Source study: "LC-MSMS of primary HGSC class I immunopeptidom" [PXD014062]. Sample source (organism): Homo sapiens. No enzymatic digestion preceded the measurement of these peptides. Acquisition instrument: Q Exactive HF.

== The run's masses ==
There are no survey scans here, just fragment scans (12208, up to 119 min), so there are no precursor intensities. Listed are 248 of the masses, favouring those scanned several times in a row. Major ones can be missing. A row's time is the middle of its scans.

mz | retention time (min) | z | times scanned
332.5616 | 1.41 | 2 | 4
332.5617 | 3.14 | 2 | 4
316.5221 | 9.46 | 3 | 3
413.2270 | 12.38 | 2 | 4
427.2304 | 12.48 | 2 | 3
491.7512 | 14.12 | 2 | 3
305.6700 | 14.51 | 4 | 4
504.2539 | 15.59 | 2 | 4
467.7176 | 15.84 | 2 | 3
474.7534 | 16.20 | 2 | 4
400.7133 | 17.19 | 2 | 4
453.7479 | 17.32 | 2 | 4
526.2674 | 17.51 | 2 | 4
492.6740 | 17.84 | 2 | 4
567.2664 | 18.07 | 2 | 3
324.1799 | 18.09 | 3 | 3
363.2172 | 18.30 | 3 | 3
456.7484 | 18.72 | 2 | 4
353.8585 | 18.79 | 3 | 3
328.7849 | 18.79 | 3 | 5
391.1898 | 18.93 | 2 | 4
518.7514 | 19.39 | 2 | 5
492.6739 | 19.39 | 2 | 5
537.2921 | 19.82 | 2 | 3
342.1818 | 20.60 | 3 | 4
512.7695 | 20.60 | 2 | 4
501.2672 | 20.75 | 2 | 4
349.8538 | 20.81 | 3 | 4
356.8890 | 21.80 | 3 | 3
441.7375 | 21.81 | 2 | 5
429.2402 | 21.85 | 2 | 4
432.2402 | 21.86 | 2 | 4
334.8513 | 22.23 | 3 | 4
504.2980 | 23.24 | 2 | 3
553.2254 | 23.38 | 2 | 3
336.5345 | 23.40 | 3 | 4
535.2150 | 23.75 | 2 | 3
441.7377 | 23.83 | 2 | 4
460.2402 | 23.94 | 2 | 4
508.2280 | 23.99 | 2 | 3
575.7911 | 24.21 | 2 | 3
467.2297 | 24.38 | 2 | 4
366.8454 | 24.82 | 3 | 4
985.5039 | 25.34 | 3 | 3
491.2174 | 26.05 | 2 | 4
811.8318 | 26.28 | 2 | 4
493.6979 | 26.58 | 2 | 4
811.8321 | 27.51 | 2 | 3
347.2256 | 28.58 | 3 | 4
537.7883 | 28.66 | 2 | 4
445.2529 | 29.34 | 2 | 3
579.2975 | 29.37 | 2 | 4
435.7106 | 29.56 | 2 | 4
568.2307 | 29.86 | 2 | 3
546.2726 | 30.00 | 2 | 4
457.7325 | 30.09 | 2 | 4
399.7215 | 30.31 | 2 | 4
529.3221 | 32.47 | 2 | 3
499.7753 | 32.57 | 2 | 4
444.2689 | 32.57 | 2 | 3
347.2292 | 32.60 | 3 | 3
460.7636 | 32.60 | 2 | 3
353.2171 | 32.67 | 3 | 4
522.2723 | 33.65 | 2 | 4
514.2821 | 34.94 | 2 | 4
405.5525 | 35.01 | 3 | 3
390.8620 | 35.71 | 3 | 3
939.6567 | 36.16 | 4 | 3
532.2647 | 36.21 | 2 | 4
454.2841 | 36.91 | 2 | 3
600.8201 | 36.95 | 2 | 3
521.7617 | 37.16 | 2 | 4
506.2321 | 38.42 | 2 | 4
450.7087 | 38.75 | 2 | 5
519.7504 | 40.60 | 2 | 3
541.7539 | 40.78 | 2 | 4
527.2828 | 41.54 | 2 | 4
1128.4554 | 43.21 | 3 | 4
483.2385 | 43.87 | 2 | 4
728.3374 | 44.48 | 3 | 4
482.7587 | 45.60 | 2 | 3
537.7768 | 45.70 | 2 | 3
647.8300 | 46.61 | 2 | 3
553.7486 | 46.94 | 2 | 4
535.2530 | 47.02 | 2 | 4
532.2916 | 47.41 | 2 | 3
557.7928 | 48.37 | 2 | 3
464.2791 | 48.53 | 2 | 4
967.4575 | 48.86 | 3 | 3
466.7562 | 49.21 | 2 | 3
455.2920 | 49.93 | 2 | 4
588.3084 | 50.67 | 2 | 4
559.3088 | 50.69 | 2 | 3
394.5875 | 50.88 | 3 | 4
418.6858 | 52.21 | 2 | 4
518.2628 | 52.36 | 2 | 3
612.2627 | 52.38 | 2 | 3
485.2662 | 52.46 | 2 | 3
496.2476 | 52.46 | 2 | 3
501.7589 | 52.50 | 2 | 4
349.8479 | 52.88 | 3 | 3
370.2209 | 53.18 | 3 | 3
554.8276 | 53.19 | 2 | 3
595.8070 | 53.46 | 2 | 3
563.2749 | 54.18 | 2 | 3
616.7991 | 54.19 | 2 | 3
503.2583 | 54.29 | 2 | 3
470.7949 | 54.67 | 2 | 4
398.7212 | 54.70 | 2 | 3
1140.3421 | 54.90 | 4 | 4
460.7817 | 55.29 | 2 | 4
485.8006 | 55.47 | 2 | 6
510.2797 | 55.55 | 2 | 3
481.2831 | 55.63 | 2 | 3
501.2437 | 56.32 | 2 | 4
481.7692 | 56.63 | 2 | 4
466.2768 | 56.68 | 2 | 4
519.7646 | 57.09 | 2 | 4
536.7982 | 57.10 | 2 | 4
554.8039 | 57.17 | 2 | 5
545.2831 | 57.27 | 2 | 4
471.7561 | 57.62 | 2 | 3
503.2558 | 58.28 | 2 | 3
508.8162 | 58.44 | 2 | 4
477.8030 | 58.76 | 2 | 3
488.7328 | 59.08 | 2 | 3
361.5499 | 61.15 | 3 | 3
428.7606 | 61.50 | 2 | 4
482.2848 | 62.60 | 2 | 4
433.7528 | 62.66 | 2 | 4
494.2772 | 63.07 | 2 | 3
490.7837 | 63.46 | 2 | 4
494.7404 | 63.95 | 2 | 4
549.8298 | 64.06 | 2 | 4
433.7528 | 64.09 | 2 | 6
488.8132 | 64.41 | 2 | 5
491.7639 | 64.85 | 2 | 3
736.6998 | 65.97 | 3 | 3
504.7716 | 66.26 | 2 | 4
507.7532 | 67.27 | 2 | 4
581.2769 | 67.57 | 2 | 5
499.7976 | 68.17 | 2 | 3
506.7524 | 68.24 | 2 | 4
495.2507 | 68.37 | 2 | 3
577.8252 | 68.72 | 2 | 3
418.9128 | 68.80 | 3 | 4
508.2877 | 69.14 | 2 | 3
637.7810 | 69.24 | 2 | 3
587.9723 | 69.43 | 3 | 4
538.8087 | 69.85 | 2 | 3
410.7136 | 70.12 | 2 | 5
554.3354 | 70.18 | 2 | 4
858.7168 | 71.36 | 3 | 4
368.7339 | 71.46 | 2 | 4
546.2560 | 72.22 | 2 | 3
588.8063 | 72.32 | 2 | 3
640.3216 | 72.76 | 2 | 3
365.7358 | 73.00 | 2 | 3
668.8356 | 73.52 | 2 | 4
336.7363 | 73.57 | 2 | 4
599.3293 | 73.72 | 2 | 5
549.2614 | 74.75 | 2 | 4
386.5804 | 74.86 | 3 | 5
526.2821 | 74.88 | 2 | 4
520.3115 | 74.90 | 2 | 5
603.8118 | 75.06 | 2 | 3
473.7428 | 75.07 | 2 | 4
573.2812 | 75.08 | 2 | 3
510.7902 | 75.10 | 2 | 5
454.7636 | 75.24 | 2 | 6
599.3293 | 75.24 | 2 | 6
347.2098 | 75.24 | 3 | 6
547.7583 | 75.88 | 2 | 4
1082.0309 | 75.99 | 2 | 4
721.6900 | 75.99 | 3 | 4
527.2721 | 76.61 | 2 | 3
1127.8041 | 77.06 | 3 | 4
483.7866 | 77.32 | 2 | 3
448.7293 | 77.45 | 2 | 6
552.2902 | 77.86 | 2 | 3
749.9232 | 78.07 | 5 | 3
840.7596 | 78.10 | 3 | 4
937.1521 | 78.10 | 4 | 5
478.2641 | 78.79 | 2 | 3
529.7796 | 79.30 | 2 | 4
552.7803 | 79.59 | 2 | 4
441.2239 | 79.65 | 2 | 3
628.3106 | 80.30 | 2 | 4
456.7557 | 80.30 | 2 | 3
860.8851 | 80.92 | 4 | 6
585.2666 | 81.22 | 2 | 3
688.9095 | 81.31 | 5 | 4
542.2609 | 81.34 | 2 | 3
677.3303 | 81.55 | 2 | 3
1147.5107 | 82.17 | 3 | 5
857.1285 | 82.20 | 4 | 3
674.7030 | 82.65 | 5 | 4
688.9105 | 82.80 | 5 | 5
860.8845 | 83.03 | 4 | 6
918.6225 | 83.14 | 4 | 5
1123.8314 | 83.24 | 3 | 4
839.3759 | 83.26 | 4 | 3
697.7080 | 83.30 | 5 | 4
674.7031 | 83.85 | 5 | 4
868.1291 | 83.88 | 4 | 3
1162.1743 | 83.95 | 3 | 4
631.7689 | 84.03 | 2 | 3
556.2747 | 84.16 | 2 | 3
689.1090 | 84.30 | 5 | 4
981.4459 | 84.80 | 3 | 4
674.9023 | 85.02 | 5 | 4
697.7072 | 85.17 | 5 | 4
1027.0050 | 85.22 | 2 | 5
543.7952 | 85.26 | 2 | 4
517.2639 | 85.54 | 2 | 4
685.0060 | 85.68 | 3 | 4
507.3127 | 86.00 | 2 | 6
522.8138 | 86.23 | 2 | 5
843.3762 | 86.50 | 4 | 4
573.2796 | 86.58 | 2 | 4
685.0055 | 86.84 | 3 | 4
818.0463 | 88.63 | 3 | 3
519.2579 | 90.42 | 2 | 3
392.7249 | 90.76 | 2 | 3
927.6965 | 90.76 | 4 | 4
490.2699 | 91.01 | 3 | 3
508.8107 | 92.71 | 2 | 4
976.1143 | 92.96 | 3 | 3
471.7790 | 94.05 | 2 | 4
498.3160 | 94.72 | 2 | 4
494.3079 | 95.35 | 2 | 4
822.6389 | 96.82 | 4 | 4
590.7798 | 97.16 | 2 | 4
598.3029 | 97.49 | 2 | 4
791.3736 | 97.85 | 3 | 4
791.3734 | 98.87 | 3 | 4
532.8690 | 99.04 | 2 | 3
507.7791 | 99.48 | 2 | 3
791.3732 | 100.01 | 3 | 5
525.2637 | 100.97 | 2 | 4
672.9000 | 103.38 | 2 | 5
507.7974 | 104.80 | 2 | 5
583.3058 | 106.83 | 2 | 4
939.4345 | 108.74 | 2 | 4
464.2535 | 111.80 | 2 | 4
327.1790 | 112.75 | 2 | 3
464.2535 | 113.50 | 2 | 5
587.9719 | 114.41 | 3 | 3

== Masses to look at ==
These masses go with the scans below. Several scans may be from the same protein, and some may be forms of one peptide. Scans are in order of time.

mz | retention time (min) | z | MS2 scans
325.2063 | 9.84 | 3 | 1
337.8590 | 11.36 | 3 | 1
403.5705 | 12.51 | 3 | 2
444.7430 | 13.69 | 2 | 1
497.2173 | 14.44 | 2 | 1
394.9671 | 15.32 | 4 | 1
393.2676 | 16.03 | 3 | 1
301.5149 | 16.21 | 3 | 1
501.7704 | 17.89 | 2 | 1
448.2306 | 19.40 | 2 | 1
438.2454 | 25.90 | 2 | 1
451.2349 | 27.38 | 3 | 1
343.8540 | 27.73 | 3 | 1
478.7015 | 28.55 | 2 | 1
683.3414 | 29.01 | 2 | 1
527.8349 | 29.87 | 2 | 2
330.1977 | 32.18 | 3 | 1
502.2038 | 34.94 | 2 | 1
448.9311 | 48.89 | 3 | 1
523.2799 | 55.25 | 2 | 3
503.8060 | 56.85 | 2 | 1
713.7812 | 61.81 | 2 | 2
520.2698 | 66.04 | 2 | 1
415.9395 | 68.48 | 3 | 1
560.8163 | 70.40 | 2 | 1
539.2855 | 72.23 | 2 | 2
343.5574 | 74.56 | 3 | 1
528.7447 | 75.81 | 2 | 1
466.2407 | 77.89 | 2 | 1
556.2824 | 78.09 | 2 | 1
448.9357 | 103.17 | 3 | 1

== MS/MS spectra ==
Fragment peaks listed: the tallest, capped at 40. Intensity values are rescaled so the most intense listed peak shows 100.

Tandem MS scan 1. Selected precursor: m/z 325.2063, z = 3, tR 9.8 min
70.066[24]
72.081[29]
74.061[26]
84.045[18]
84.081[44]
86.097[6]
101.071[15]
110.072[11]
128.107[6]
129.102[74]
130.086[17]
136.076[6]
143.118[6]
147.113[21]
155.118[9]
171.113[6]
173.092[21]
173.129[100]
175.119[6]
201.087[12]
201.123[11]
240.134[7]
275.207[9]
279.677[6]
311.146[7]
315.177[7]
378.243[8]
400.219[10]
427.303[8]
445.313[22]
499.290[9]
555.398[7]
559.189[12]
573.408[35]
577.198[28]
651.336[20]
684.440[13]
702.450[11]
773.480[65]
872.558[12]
Peaks accounted for: 147.11 y1 +K, 74.06 y1²⁺, 275.21 y2 +K, 445.31 y4 +AV, 573.41 y5 +K, 702.45 y6 +E, 773.48 y7 +A, 872.56 y8 +V, 201.12 b2 +TV, 129.10 y1-H2O, 130.09 y1-NH3, 427.30 y4-H2O, 684.44 y6-H2O, 378.24 y7-H2O²⁺, 173.13 a2, 143.12 internal VA-CO, 171.11 internal VA, 173.09 internal AE-CO, 201.09 internal AE, 400.22 internal AEKA, 72.08 Imm-V, 84.05 Imm-E-H2O, 84.08 Imm-K-NH3
ID: TVAEKAVKK [0.99]
From: Structural maintenance of chromosomes flexible hinge domain-containing protein 1 (SMCHD1, A6NHR9)

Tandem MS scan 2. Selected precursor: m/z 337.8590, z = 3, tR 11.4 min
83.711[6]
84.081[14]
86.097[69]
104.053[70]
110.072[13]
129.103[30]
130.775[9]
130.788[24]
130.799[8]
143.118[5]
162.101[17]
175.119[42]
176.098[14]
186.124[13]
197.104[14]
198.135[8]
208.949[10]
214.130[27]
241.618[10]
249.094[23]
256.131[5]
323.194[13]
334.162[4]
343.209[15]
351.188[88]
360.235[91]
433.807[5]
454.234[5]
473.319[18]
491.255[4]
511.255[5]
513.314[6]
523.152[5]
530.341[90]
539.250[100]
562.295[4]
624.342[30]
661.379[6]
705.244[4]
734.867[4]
Peaks accounted for: 175.12 y1 +R, 360.24 y3 +GK, 473.32 y4 +I, 530.34 y5 +G, 661.38 y6 +M, 214.13 b2 +GR, 351.19 b3 +H, 176.10 b3²⁺, 241.62 b4²⁺ +M, 539.25 b5 +G, 343.21 y3-NH3, 513.31 y5-NH3, 197.10 b2-NH3, 334.16 b3-NH3, 323.19 a3, 511.26 a5, 186.12 internal GK, 84.08 Imm-K-NH3, 86.10 Imm-L/I, 104.05 Imm-M, 110.07 Imm-H
ID: GRHMGIGKR [0.99]
From: Large ribosomal subunit protein eL19 (RPL19, P84098)

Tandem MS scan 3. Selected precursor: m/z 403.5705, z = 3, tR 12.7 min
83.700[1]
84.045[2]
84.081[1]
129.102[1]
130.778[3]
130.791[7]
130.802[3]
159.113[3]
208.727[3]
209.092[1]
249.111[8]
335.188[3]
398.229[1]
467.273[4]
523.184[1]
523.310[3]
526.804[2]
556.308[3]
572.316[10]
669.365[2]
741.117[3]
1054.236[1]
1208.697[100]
Peaks accounted for: 572.32 y5, 669.37 y6 +P, 335.19 y6²⁺, 526.80 y9²⁺ +RVQ, 467.27 b8²⁺, 523.31 b4-NH3, 1208.70 p, 84.05 Imm-Q-NH3
ID: RRVQPPAQTR [0.90]
From: Latent-transforming growth factor beta-binding protein 2 (LTBP2, Q14767)

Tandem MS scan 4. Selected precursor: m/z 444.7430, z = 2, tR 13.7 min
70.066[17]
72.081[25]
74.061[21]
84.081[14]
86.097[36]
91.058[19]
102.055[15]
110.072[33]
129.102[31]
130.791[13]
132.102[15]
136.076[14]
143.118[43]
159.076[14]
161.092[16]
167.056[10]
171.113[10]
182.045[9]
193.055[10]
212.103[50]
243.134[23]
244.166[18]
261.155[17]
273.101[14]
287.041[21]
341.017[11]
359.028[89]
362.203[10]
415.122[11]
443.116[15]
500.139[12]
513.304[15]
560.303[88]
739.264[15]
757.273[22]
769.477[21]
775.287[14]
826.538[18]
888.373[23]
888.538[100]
Peaks accounted for: 362.20 y3 +SQK, 560.30 y5 +PT, 159.08 b2 +GT, 129.10 y1-H2O, 212.10 b3-H2O, 70.07 Imm-P, 72.08 Imm-V, 74.06 Imm-T, 84.08 Imm-K-NH3
ID: GTAVPTSQK [0.90]
From: Mitochondrial import inner membrane translocase subunit Tim21 (TIMM21, Q9BVV7)

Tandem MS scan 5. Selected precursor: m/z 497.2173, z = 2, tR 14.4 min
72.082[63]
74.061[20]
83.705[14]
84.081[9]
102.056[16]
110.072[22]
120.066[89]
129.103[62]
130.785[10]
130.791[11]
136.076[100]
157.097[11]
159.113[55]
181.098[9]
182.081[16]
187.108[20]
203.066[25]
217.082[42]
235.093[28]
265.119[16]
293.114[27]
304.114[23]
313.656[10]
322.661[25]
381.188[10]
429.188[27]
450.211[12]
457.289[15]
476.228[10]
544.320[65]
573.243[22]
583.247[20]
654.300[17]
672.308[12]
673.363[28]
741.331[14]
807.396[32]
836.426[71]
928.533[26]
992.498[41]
Peaks accounted for: 120.07 y1 +T, 235.09 y2 +D, 429.19 b3 +YQH, 573.24 b5 +GS, 672.31 b6 +V, 102.06 y1-H2O, 217.08 y2-H2O, 304.11 y3-H2O, 654.30 b6-H2O, 741.33 b7-H2O, 159.11 internal SV-CO, 187.11 internal SV, 203.07 internal SD, 381.19 internal HGSV, 72.08 Imm-V, 74.06 Imm-T, 110.07 Imm-H, 136.08 Imm-Y
ID: YQHGSVSDT [0.99]
From: Plakophilin-2 (PKP2, Q99959)
Another precursor seems to contribute: GVYESGPRK (2+, m/z 496.76): 157.10 b2, 457.29 y4, 544.32 y5, 673.36 y6, 836.43 y7

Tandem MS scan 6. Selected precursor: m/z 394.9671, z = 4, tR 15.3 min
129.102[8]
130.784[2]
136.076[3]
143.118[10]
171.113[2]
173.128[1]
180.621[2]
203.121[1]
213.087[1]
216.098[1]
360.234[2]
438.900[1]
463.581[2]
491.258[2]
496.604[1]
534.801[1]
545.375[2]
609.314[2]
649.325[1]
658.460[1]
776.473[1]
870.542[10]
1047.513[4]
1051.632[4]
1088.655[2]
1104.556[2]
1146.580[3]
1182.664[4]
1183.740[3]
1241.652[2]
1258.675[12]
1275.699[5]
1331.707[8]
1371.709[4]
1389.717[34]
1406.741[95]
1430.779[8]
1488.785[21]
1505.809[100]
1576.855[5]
Peaks accounted for: 360.23 y3 +RKG, 180.62 y3²⁺, 649.33 y6 +SSD, 1275.70 y10, 1406.74 y11 +M, 1505.81 y12 +V, 171.11 b2 +AV, 609.31 b10²⁺, 1258.68 y10-NH3, 1389.72 y11-NH3, 1488.79 y12-NH3, 143.12 a2, 1576.86 p
ID: AVMWRRKSSDRKG [0.90]
From: HLA class I histocompatibility antigen, A alpha chain (HLA-A, P04439)

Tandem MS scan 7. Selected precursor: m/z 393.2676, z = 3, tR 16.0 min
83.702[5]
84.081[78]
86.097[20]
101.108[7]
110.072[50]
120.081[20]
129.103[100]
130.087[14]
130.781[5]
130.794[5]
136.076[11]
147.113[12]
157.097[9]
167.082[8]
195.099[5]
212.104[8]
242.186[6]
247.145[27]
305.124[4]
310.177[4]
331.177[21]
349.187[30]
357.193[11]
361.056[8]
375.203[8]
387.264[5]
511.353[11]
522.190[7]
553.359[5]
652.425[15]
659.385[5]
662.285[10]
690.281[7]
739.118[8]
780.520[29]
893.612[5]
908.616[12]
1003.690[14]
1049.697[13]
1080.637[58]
Peaks accounted for: 147.11 y1 +K, 553.36 y4 +IRH, 652.43 y5 +V, 780.52 y6 +K, 908.62 y7 +K, 511.35 y8²⁺ +L, 157.10 b2 +GV, 130.09 y1-NH3, 129.10 a2, 242.19 a3, 387.26 p-H2O³⁺, 84.08 Imm-K-NH3, 86.10 Imm-L/I, 101.11 Imm-K, 110.07 Imm-H
ID: GVLKKVIRHK [0.99]
From: Tenascin (TNC, P24821)

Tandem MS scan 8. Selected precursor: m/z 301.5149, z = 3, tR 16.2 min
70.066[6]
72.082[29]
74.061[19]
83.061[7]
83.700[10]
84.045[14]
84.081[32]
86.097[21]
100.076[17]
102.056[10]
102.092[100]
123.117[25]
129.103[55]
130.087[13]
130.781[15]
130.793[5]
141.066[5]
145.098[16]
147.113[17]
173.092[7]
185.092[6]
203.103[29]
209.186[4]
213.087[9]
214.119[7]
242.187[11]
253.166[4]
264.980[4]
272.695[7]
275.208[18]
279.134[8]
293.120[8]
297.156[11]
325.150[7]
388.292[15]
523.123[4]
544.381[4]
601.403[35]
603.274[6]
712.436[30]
Peaks accounted for: 147.11 y1 +K, 74.06 y1²⁺, 275.21 y2 +K, 388.29 y3 +L, 544.38 y5 +GV, 272.70 y5²⁺, 601.40 y6 +G, 173.09 b2 +AT, 129.10 y1-H2O, 130.09 y1-NH3, 712.44 y7-H2O, 145.10 a2, 214.12 internal GGV, 72.08 Imm-V, 84.05 Imm-E-H2O, 84.08 Imm-K-NH3, 86.10 Imm-L/I, 102.06 Imm-E
ID: ATEGGVLKK [0.99]
From: Tenascin (TNC, P24821)

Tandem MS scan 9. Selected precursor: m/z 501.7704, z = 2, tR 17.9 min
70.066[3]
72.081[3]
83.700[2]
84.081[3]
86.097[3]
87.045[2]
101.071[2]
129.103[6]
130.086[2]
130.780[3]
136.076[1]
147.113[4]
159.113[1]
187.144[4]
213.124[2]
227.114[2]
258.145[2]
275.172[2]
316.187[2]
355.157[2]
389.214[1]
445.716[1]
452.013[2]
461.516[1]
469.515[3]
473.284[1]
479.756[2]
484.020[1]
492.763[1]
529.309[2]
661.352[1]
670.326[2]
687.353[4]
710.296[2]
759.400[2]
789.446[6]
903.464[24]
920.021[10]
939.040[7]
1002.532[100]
Peaks accounted for: 316.19 y3 +PTV, 529.31 y5 +GR, 759.40 y7 +TE, 687.35 b6, 227.11 b2-NH3, 670.33 b6-NH3, 492.76 p-H2O²⁺, 1002.53 p, 70.07 Imm-P, 72.08 Imm-V
ID: SRTEGRPTV [0.90]
From: Angiomotin-like protein 1 (AMOTL1, Q8IY63)

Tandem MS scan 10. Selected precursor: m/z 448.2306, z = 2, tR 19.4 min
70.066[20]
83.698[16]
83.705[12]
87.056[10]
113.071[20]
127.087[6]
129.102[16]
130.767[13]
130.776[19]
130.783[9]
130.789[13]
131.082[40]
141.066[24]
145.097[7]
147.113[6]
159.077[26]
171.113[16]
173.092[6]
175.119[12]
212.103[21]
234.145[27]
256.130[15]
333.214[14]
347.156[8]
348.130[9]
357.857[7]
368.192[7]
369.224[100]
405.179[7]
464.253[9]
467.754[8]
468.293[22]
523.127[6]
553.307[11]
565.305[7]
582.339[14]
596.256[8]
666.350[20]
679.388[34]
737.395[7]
Peaks accounted for: 147.11 y1 +K, 234.15 y2 +S, 333.21 y3 +V, 464.25 y4 +M, 565.31 y5 +T, 666.35 y6 +T, 159.08 b2 +GT, 129.10 y1-H2O, 141.07 b2-H2O, 212.10 b3-H2O, 131.08 a2, 405.18 internal ATTM
ID: GTATTMVSK [0.99]
From: Bone morphogenetic protein receptor type-2 (BMPR2, Q13873)
Another precursor seems to contribute: GTGPNVPPR (2+, m/z 447.74): 175.12 y1, 369.22 y3, 468.29 y4, 582.34 y5, 679.39 y6

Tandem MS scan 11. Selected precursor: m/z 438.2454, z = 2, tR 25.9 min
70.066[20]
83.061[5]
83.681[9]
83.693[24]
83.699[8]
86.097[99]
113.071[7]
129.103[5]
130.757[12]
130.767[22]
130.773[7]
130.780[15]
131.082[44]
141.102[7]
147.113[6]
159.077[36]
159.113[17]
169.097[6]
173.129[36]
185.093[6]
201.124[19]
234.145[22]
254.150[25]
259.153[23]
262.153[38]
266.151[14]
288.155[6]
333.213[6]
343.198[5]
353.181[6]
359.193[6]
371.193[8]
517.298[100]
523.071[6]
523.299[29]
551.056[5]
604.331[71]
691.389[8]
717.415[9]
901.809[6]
Peaks accounted for: 147.11 y1 +K, 234.15 y2 +S, 333.21 y3 +V, 517.30 y5 +PS, 259.15 y5²⁺, 604.33 y6 +S, 717.42 y7 +L, 159.08 b2 +AS, 359.19 b4 +LS, 129.10 y1-H2O, 254.15 b3-H2O, 131.08 a2, 173.13 internal SL-CO, 185.09 internal SP, 201.12 internal SL, 288.16 internal SLS, 371.19 internal SPSV, 70.07 Imm-P, 86.10 Imm-L/I
ID: ASLSPSVSK [0.99]
From: Forkhead box protein O3 (FOXO3, O43524)

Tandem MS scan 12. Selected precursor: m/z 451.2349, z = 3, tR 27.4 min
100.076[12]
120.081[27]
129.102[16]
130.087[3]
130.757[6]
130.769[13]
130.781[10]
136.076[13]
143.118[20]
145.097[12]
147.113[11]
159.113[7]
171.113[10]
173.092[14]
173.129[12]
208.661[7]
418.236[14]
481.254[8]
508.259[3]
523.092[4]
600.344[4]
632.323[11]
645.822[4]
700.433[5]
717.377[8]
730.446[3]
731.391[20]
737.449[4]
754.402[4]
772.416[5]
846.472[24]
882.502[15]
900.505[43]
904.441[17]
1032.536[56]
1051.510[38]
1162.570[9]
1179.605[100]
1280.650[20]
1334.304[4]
Peaks accounted for: 147.11 y1 +K, 846.47 y6, 481.25 y7²⁺ +D, 1032.54 y8 +A, 1179.61 y9 +F, 1280.65 y10 +T, 173.09 b2 +AT, 129.10 y1-H2O, 130.09 y1-NH3, 508.26 y8-NH3²⁺, 1162.57 y9-NH3, 145.10 a2, 120.08 Imm-F
ID: ATFADMQQRRK [0.99]
From: Zinc finger E-box-binding homeobox 2 (ZEB2, O60315)

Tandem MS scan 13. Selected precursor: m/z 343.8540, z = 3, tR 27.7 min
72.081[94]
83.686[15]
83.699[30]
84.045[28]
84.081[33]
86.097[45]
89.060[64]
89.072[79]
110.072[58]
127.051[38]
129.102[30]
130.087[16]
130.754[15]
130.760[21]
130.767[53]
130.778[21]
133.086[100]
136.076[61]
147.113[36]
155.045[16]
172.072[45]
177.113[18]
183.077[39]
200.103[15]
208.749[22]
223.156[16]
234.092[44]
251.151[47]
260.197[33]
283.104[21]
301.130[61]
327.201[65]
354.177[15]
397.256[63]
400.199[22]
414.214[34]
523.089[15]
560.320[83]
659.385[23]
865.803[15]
Peaks accounted for: 147.11 y1 +K, 260.20 y2 +L, 397.26 y3 +H, 560.32 y4 +Y, 659.39 y5 +V, 200.10 b2 +AQ, 129.10 y1-H2O, 130.09 y1-NH3, 183.08 b2-NH3, 400.20 internal VYH, 414.21 internal YHL, 72.08 Imm-V, 84.05 Imm-Q-NH3, 84.08 Imm-K-NH3, 86.10 Imm-L/I, 110.07 Imm-H, 136.08 Imm-Y
ID: AQGNVYHLK [0.99]
From: LIM domain transcription factor LMO4 (LMO4, P61968)

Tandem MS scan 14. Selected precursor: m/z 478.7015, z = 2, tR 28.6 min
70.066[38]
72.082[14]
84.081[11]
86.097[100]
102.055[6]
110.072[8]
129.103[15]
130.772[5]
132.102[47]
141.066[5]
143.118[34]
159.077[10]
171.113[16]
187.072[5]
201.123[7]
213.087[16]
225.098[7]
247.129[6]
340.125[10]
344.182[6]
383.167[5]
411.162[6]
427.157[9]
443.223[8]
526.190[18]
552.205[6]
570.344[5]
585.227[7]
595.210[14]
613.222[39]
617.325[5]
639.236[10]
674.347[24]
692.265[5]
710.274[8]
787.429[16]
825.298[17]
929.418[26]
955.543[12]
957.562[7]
Peaks accounted for: 132.10 y1 +L, 247.13 y2 +D, 344.18 y3 +P, 187.07 b2 +GE, 411.16 b4 +SH, 526.19 b5 +D, 613.22 b6 +S, 710.27 b7 +P, 825.30 b8 +D, 595.21 b6-H2O, 692.27 b7-H2O, 159.08 a2, 383.17 a4, 585.23 a6, 213.09 internal PD, 225.10 internal SH, 340.13 internal SHD, 427.16 internal SHDS, 70.07 Imm-P, 86.10 Imm-L/I, 102.06 Imm-E, 110.07 Imm-H
ID: GESHDSPDL [0.99]
From: Integrin alpha-11 (ITGA11, Q9UKX5)

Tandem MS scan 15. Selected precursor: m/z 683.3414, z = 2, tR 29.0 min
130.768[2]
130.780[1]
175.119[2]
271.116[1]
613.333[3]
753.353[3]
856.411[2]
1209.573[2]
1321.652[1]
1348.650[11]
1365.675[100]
Peaks accounted for: 175.12 y1 +R, 753.35 y6, 1209.57 y10, 613.33 b5, 856.41 b7 +NE, 1365.68 p
ID: RVIEDNEYTAR [0.90]
From: Tyrosine-protein kinase HCK (HCK, P08631) (or a close relative)

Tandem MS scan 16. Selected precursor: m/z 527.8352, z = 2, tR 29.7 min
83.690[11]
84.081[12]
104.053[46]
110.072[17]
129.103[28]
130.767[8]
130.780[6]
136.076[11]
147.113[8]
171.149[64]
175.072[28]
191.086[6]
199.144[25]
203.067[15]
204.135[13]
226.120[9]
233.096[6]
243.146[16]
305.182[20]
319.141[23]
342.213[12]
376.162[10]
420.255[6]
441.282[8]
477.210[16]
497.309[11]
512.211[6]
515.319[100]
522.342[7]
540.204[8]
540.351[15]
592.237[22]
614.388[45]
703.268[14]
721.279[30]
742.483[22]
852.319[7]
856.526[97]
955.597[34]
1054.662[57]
Peaks accounted for: 147.11 y1 +K, 204.14 y2 +G, 305.18 y3 +T, 515.32 y5 +PL, 614.39 y6 +V, 742.48 y7 +K, 856.53 y8 +N, 955.60 y9 +V, 199.14 b2 +VV, 441.28 b4 +NK, 540.35 b5 +V, 129.10 y1-H2O, 497.31 y5-H2O, 420.26 y8-NH3²⁺, 522.34 b5-H2O, 171.15 a2, 1054.66 p, 243.15 internal NK, 342.21 internal VNK, 84.08 Imm-K-NH3
ID: VVNKVPLTGK [0.99]
From: Transmembrane protein 263 (TMEM263, Q8WUH6)
Another precursor seems to contribute: DSMEDTGHY (2+, m/z 527.69): 203.07 b2, 319.14 y2, 376.16 y3, 477.21 y4, 592.24 y5, 721.28 y6, 852.32 y7

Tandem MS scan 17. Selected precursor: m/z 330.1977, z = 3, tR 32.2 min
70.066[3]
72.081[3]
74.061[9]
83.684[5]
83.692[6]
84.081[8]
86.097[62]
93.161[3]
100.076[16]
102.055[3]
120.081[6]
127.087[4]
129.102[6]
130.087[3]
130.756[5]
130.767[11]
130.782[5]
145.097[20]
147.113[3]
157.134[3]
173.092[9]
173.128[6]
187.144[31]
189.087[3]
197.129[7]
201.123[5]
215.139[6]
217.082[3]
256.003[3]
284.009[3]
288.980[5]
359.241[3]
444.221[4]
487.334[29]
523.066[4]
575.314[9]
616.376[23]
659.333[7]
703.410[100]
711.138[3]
Peaks accounted for: 147.11 y1 +K, 74.06 y1²⁺, 487.33 y4 +ARL, 616.38 y5 +E, 703.41 y6 +S, 173.09 b2 +AT, 129.10 y1-H2O, 130.09 y1-NH3, 145.10 a2, 173.13 internal LS-CO, 187.14 internal TL-CO, 189.09 internal SE-CO, 197.13 internal TL-H2O, 201.12 internal LS, 215.14 internal TL, 217.08 internal SE, 444.22 internal SEAR, 84.08 Imm-K-NH3, 86.10 Imm-L/I, 102.06 Imm-E
ID: ATLSEARLK [0.99]
From: C-Maf-inducing protein (CMIP, Q8IY22)

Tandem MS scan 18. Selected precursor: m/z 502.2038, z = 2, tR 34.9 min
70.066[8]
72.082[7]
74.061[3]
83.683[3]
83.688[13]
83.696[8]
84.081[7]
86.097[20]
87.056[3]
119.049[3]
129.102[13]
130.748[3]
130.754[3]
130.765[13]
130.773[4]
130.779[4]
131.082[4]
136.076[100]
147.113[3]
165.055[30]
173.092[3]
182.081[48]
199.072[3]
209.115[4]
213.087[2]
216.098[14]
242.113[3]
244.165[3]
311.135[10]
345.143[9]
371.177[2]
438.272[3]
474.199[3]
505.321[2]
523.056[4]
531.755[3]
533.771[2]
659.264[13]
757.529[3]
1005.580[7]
Peaks accounted for: 182.08 y1 +Y, 345.14 y2 +Y, 216.10 b2 +NT, 659.26 b7, 199.07 b2-NH3, 87.06 a1, 213.09 internal DP, 242.11 internal PSG, 70.07 Imm-P, 74.06 Imm-T, 136.08 Imm-Y
ID: NTDPSGSYY [0.90]
From: Exocyst complex component 3-like protein (EXOC3L1, Q86VI1)

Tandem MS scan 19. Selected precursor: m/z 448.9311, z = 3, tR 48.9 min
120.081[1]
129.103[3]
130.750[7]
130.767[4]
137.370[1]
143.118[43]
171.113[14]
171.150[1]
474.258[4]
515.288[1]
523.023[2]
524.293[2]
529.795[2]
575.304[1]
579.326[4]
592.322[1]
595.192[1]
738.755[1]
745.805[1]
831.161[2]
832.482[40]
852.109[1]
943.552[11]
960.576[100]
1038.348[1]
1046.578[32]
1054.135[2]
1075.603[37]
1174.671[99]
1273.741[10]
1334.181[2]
Peaks accounted for: 592.32 y5, 960.58 y8 +VRI, 1075.60 y9 +D, 1174.67 y10 +V, 1273.74 y11 +V, 171.11 b2 +AV, 129.10 y1-H2O, 943.55 y8-NH3, 529.80 y9-NH3²⁺, 579.33 y10-NH3²⁺, 143.12 a2
ID: AVVDVRIGMTRK [0.90]
From: Nucleolin (NCL, P19338)

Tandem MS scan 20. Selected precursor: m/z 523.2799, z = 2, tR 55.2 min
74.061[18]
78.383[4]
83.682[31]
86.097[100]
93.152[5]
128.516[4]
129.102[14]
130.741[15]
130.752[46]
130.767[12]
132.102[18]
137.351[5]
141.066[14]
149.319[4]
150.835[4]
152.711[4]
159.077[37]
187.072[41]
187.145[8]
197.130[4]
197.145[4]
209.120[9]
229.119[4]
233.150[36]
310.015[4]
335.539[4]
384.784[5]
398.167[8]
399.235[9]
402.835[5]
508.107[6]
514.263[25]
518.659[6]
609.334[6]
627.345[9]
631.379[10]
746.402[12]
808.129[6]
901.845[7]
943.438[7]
Peaks accounted for: 132.10 y1 +L, 233.15 y2 +T, 631.38 y6, 746.40 y7 +D, 187.07 b2 +GE, 159.08 a2, 229.12 internal ID, 399.24 internal GNKV, 74.06 Imm-T, 86.10 Imm-L/I
ID: GEIDGNKVTL [0.90]
From: Nucleolin (NCL, P19338)

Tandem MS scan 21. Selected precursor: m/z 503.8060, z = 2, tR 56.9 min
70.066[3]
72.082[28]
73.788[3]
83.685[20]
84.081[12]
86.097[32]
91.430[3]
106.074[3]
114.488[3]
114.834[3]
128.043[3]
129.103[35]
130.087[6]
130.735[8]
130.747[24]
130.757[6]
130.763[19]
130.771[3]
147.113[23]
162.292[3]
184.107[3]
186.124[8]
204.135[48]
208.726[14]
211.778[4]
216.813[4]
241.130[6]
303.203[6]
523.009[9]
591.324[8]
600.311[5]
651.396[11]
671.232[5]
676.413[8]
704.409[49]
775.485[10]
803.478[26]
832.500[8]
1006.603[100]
Peaks accounted for: 147.11 y1 +K, 204.14 y2 +G, 303.20 y3 +V, 591.32 b5, 704.41 b6 +L, 803.48 b7 +V, 129.10 y1-H2O, 130.09 y1-NH3, 186.12 y2-H2O, 241.13 b2-NH3, 676.41 a6, 775.49 a7, 1006.60 p, 72.08 Imm-V, 84.08 Imm-K-NH3, 86.10 Imm-L/I
ID: TRVFSLVGK [0.99]
From: Cytochrome c oxidase subunit 4 isoform 1, mitochondrial (COX4I1, P13073)

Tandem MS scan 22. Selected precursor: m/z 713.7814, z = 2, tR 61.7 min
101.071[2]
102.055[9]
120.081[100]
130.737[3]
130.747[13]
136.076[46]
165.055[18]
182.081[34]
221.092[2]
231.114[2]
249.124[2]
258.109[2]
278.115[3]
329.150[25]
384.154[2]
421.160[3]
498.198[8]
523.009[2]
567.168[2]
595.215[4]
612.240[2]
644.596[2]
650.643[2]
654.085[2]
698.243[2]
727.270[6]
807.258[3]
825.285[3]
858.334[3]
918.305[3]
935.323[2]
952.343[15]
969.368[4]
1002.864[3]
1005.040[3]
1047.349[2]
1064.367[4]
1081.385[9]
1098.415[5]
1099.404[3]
Peaks accounted for: 182.08 y1 +Y, 329.15 y2 +F, 221.09 b2 +YG, 384.15 b3 +Y, 498.20 b4 +N, 612.24 b5 +N, 727.27 b6 +D, 969.37 b8 +NQ, 1098.42 b9 +E, 595.22 b5-NH3, 952.34 b8-NH3, 1081.39 b9-NH3, 258.11 internal QE, 278.12 internal YN, 101.07 Imm-Q, 102.06 Imm-E, 120.08 Imm-F, 136.08 Imm-Y
ID: YGYNNDNQEFY [0.99]
From: Heterogeneous nuclear ribonucleoprotein R (HNRNPR, O43390)

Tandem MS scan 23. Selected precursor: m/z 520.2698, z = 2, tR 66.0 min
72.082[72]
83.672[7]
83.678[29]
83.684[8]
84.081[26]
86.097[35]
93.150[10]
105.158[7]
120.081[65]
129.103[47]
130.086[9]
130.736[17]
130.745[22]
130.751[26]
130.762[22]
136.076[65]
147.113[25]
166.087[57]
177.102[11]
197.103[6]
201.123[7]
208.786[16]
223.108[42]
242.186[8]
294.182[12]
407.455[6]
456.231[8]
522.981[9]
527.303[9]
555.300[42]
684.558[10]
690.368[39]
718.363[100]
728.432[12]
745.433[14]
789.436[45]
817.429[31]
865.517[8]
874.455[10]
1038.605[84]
Peaks accounted for: 166.09 y1 +F, 223.11 y2 +G, 456.23 b4, 555.30 b5 +V, 718.36 b6 +Y, 817.43 b7 +V, 874.46 b8 +G, 527.30 a5, 690.37 a6, 789.44 a7, 72.08 Imm-V, 120.08 Imm-F, 136.08 Imm-Y
ID: NRANVYVGF [0.99]
From: Pre-mRNA-processing-splicing factor 8 (PRPF8, Q6P2Q9)

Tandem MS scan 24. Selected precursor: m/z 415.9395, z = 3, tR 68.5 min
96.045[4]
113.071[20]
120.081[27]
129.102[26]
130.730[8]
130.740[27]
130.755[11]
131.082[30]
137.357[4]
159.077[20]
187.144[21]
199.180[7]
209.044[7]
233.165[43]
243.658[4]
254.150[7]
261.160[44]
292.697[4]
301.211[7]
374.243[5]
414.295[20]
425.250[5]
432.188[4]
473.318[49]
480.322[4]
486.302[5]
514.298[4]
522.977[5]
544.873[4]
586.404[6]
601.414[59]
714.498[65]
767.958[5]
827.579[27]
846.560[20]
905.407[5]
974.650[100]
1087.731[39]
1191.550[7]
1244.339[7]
Peaks accounted for: 473.32 y4, 601.41 y5 +K, 301.21 y5²⁺, 714.50 y6 +I, 827.58 y7 +I, 414.30 y7²⁺, 974.65 y8 +F, 1087.73 y9 +I, 159.08 b2 +GT, 129.10 y1-H2O, 292.70 y5-NH3²⁺, 254.15 b3-H2O, 514.30 b5-H2O, 131.08 a2, 233.17 internal IF-CO, 261.16 internal IF, 374.24 internal IFI, 120.08 Imm-F
ID: GTIFIIKGLRK [0.99]
From: HLA class II histocompatibility antigen, DR alpha chain (HLA-DRA, P01903)

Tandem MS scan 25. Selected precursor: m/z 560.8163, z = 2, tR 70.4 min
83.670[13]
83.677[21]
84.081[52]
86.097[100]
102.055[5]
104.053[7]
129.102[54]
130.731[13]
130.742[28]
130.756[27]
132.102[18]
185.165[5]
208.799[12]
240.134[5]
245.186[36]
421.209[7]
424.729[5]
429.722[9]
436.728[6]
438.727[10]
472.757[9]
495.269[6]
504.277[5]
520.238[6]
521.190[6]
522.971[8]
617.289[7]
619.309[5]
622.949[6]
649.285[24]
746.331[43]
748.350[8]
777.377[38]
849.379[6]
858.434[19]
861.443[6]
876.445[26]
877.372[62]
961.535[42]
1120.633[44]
Peaks accounted for: 132.10 y1 +L, 245.19 y2 +I, 520.24 b4, 649.29 b5 +E, 777.38 b6 +K, 876.45 b7 +V, 438.73 b7²⁺, 495.27 b8²⁺ +I, 240.13 b2-H2O, 858.43 b7-H2O, 429.72 b7-H2O²⁺, 1120.63 p, 521.19 internal EDFE, 84.08 Imm-K-NH3, 86.10 Imm-L/I, 102.06 Imm-E
ID: KEDFEKVIL [0.99]
From: Bifunctional glutamate/proline--tRNA ligase (EPRS1, P07814)

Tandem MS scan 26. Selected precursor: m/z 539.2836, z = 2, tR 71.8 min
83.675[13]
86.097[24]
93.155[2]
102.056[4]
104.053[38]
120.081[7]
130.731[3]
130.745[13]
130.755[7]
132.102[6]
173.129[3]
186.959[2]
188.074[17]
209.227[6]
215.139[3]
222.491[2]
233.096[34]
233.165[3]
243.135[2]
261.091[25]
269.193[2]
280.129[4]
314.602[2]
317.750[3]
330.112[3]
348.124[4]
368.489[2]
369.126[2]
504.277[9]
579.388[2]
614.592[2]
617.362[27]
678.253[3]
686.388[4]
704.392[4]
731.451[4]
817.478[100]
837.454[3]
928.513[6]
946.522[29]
Peaks accounted for: 132.10 y1 +L, 504.28 y4 +RSE, 617.36 y5 +I, 817.48 y7 +SI, 946.52 y8 +E, 261.09 b2 +ME, 348.12 b3 +S, 243.14 y2-H2O, 928.51 y8-H2O, 330.11 b3-H2O, 233.10 a2, 86.10 Imm-L/I, 102.06 Imm-E, 104.05 Imm-M
ID: MESIIRSEL [0.99]
From: Forkhead box protein O3 (FOXO3, O43524)

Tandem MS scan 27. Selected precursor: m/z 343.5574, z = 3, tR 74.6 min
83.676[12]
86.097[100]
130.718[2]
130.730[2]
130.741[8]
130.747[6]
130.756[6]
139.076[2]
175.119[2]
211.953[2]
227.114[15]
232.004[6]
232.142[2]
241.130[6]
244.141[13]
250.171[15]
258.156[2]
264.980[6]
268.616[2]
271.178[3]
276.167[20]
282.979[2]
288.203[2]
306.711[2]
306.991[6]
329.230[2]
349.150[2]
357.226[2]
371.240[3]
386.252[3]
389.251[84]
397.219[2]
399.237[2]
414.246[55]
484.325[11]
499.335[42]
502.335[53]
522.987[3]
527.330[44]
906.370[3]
Peaks accounted for: 288.20 y2 +RI, 389.25 y3 +T, 502.34 y4 +L, 244.14 b2 +SR, 357.23 b3 +I, 414.25 b4 +G, 527.33 b5 +L, 271.18 y2-NH3, 371.24 y3-H2O, 484.33 y4-H2O, 227.11 b2-NH3, 397.22 b4-NH3, 329.23 a3, 386.25 a4, 499.34 a5, 258.16 internal TR, 86.10 Imm-L/I
ID: SRIGLLTRI [0.99]
From: DNA replication licensing factor MCM6 (MCM6, Q14566)

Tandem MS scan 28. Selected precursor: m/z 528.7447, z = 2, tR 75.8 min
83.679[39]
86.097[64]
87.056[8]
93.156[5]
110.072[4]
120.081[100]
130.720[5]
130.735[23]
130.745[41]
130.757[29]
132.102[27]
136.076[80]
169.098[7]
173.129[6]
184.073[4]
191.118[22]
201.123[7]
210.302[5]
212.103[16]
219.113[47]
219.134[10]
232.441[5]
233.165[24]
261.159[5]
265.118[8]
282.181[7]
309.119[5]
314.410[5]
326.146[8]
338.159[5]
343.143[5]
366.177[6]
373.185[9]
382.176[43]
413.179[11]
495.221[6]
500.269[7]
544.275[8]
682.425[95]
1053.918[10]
Peaks accounted for: 132.10 y1 +L, 219.13 y2 +S, 544.28 y5 +PNN, 219.11 b2 +FA, 382.18 b3 +Y, 201.12 y2-H2O, 191.12 a2, 212.10 internal PN, 326.15 internal PNN, 343.14 internal MPN, 413.18 internal PNNS, 86.10 Imm-L/I, 87.06 Imm-N, 120.08 Imm-F, 136.08 Imm-Y
ID: FAYMPNNSL [0.99]
From: Transmembrane protein 214 (TMEM214, Q6NUQ4)

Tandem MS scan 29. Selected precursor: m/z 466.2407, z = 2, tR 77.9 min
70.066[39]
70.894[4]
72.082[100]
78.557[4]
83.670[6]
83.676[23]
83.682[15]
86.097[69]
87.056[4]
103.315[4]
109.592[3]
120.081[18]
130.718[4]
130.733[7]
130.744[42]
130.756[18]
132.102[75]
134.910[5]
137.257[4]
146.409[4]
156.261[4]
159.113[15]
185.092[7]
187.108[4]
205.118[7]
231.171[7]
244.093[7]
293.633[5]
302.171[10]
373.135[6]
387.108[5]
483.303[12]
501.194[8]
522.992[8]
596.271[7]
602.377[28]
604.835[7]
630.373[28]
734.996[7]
Peaks accounted for: 132.10 y1 +L, 231.17 y2 +V, 244.09 b2 +NE, 373.14 b3 +E, 501.19 b5 +GA, 596.27 b6-H2O, 87.06 a1, 159.11 internal SV-CO, 187.11 internal SV, 72.08 Imm-V, 86.10 Imm-L/I
ID: NEEGALSVL [0.99]
From: Heterogeneous nuclear ribonucleoprotein R (HNRNPR, O43390)

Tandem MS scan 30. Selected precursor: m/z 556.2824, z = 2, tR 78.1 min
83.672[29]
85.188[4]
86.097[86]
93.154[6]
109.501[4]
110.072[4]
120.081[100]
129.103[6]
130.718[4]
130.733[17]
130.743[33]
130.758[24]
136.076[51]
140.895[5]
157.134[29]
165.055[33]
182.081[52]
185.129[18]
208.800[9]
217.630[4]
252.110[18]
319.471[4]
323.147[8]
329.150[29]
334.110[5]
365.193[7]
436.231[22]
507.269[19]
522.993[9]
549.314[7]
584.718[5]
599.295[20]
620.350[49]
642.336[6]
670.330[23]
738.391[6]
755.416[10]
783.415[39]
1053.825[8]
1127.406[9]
Peaks accounted for: 182.08 y1 +Y, 329.15 y2 +F, 185.13 b2 +LA, 549.31 b5 +INH, 620.35 b6 +A, 783.42 b7 +Y, 157.13 a2, 755.42 a7, 252.11 internal NH, 323.15 internal NHA, 365.19 internal INH, 436.23 internal AINH, 86.10 Imm-L/I, 110.07 Imm-H, 120.08 Imm-F, 136.08 Imm-Y
ID: LAINHAYFY [0.99]
From: Prostaglandin E2 receptor EP4 subtype (PTGER4, P35408)

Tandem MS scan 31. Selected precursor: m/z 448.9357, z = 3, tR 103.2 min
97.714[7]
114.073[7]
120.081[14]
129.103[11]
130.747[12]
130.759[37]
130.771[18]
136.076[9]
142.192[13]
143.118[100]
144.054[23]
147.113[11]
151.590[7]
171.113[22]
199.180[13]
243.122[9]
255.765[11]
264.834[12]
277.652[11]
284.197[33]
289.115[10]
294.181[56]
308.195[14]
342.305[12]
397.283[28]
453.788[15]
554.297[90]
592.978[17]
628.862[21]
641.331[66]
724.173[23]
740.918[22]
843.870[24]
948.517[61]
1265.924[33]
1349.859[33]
Peaks accounted for: 147.11 y1 +K, 294.18 y2 +F, 554.30 y4 +PY, 277.65 y4²⁺, 641.33 y5 +S, 948.52 y8 +PPL, 171.11 b2 +AV, 284.20 b3 +I, 397.28 b4 +L, 129.10 y1-H2O, 628.86 y11-NH3²⁺, 143.12 a2, 308.20 internal LPP, 120.08 Imm-F, 136.08 Imm-Y
ID: AVILPPLSPYFK [0.99]
From: NADH dehydrogenase [ubiquinone] 1 alpha subcomplex subunit 3 (NDUFA3, O95167)

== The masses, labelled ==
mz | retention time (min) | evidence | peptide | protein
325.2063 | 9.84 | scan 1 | TVAEKAVKK | SMCHD1
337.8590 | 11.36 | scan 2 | GRHMGIGKR | RPL19
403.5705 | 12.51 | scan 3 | RRVQPPAQTR | LTBP2
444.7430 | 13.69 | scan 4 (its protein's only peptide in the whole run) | GTAVPTSQK | TIMM21 (rests on one peptide)
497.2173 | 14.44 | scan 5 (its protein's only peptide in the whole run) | YQHGSVSDT | PKP2 (rests on one peptide)
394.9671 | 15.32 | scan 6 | AVMWRRKSSDRKG | HLA-A
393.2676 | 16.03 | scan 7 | GVLKKVIRHK | TNC
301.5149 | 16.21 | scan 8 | ATEGGVLKK | TNC
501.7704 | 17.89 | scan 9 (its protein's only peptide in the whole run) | SRTEGRPTV | AMOTL1 (rests on one peptide)
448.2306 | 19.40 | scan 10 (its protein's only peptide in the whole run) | GTATTMVSK | BMPR2 (rests on one peptide)
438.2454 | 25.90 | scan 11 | ASLSPSVSK | FOXO3
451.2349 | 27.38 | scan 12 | ATFADMQQRRK | ZEB2
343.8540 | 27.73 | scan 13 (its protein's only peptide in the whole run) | AQGNVYHLK | LMO4 (rests on one peptide)
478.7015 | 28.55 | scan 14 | GESHDSPDL | ITGA11
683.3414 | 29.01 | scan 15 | RVIEDNEYTAR | HCK (or a close relative)
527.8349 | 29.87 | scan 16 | VVNKVPLTGK | TMEM263
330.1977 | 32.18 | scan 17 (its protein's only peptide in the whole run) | ATLSEARLK | CMIP (rests on one peptide)
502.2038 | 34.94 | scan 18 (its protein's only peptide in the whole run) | NTDPSGSYY | EXOC3L1 (rests on one peptide)
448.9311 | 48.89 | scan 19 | AVVDVRIGMTRK | NCL
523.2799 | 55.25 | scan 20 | GEIDGNKVTL | NCL
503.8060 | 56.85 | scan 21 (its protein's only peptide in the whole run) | TRVFSLVGK | COX4I1 (rests on one peptide)
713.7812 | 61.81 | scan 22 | YGYNNDNQEFY | HNRNPR
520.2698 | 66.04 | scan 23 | NRANVYVGF | PRPF8
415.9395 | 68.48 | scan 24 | GTIFIIKGLRK | HLA-DRA
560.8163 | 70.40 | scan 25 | KEDFEKVIL | EPRS1
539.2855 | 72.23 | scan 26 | MESIIRSEL | FOXO3
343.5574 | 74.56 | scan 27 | SRIGLLTRI | MCM6
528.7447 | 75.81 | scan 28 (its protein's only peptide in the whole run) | FAYMPNNSL | TMEM214 (rests on one peptide)
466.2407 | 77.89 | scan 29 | NEEGALSVL | HNRNPR
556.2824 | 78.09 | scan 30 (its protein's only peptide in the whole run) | LAINHAYFY | PTGER4 (rests on one peptide)
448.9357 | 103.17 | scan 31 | AVILPPLSPYFK | NDUFA3

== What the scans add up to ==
- Scans 7 and 8: 2 peptides of Tenascin (TNC, P24821). These scans cover residues 19-32 of its 2201 residues.
- Scans 11 and 26: 2 peptides of Forkhead box protein O3 (FOXO3, O43524). These scans cover residues 352-360 and 624-632 of its 673 residues.
- Scans 19 and 20: 2 peptides of Nucleolin (NCL, P19338). These scans cover residues 337-348 and 633-642 of its 710 residues.
- Scans 22 and 29: 2 peptides of Heterogeneous nuclear ribonucleoprotein R (HNRNPR, O43390). These scans cover residues 72-80 and 614-624 of its 633 residues.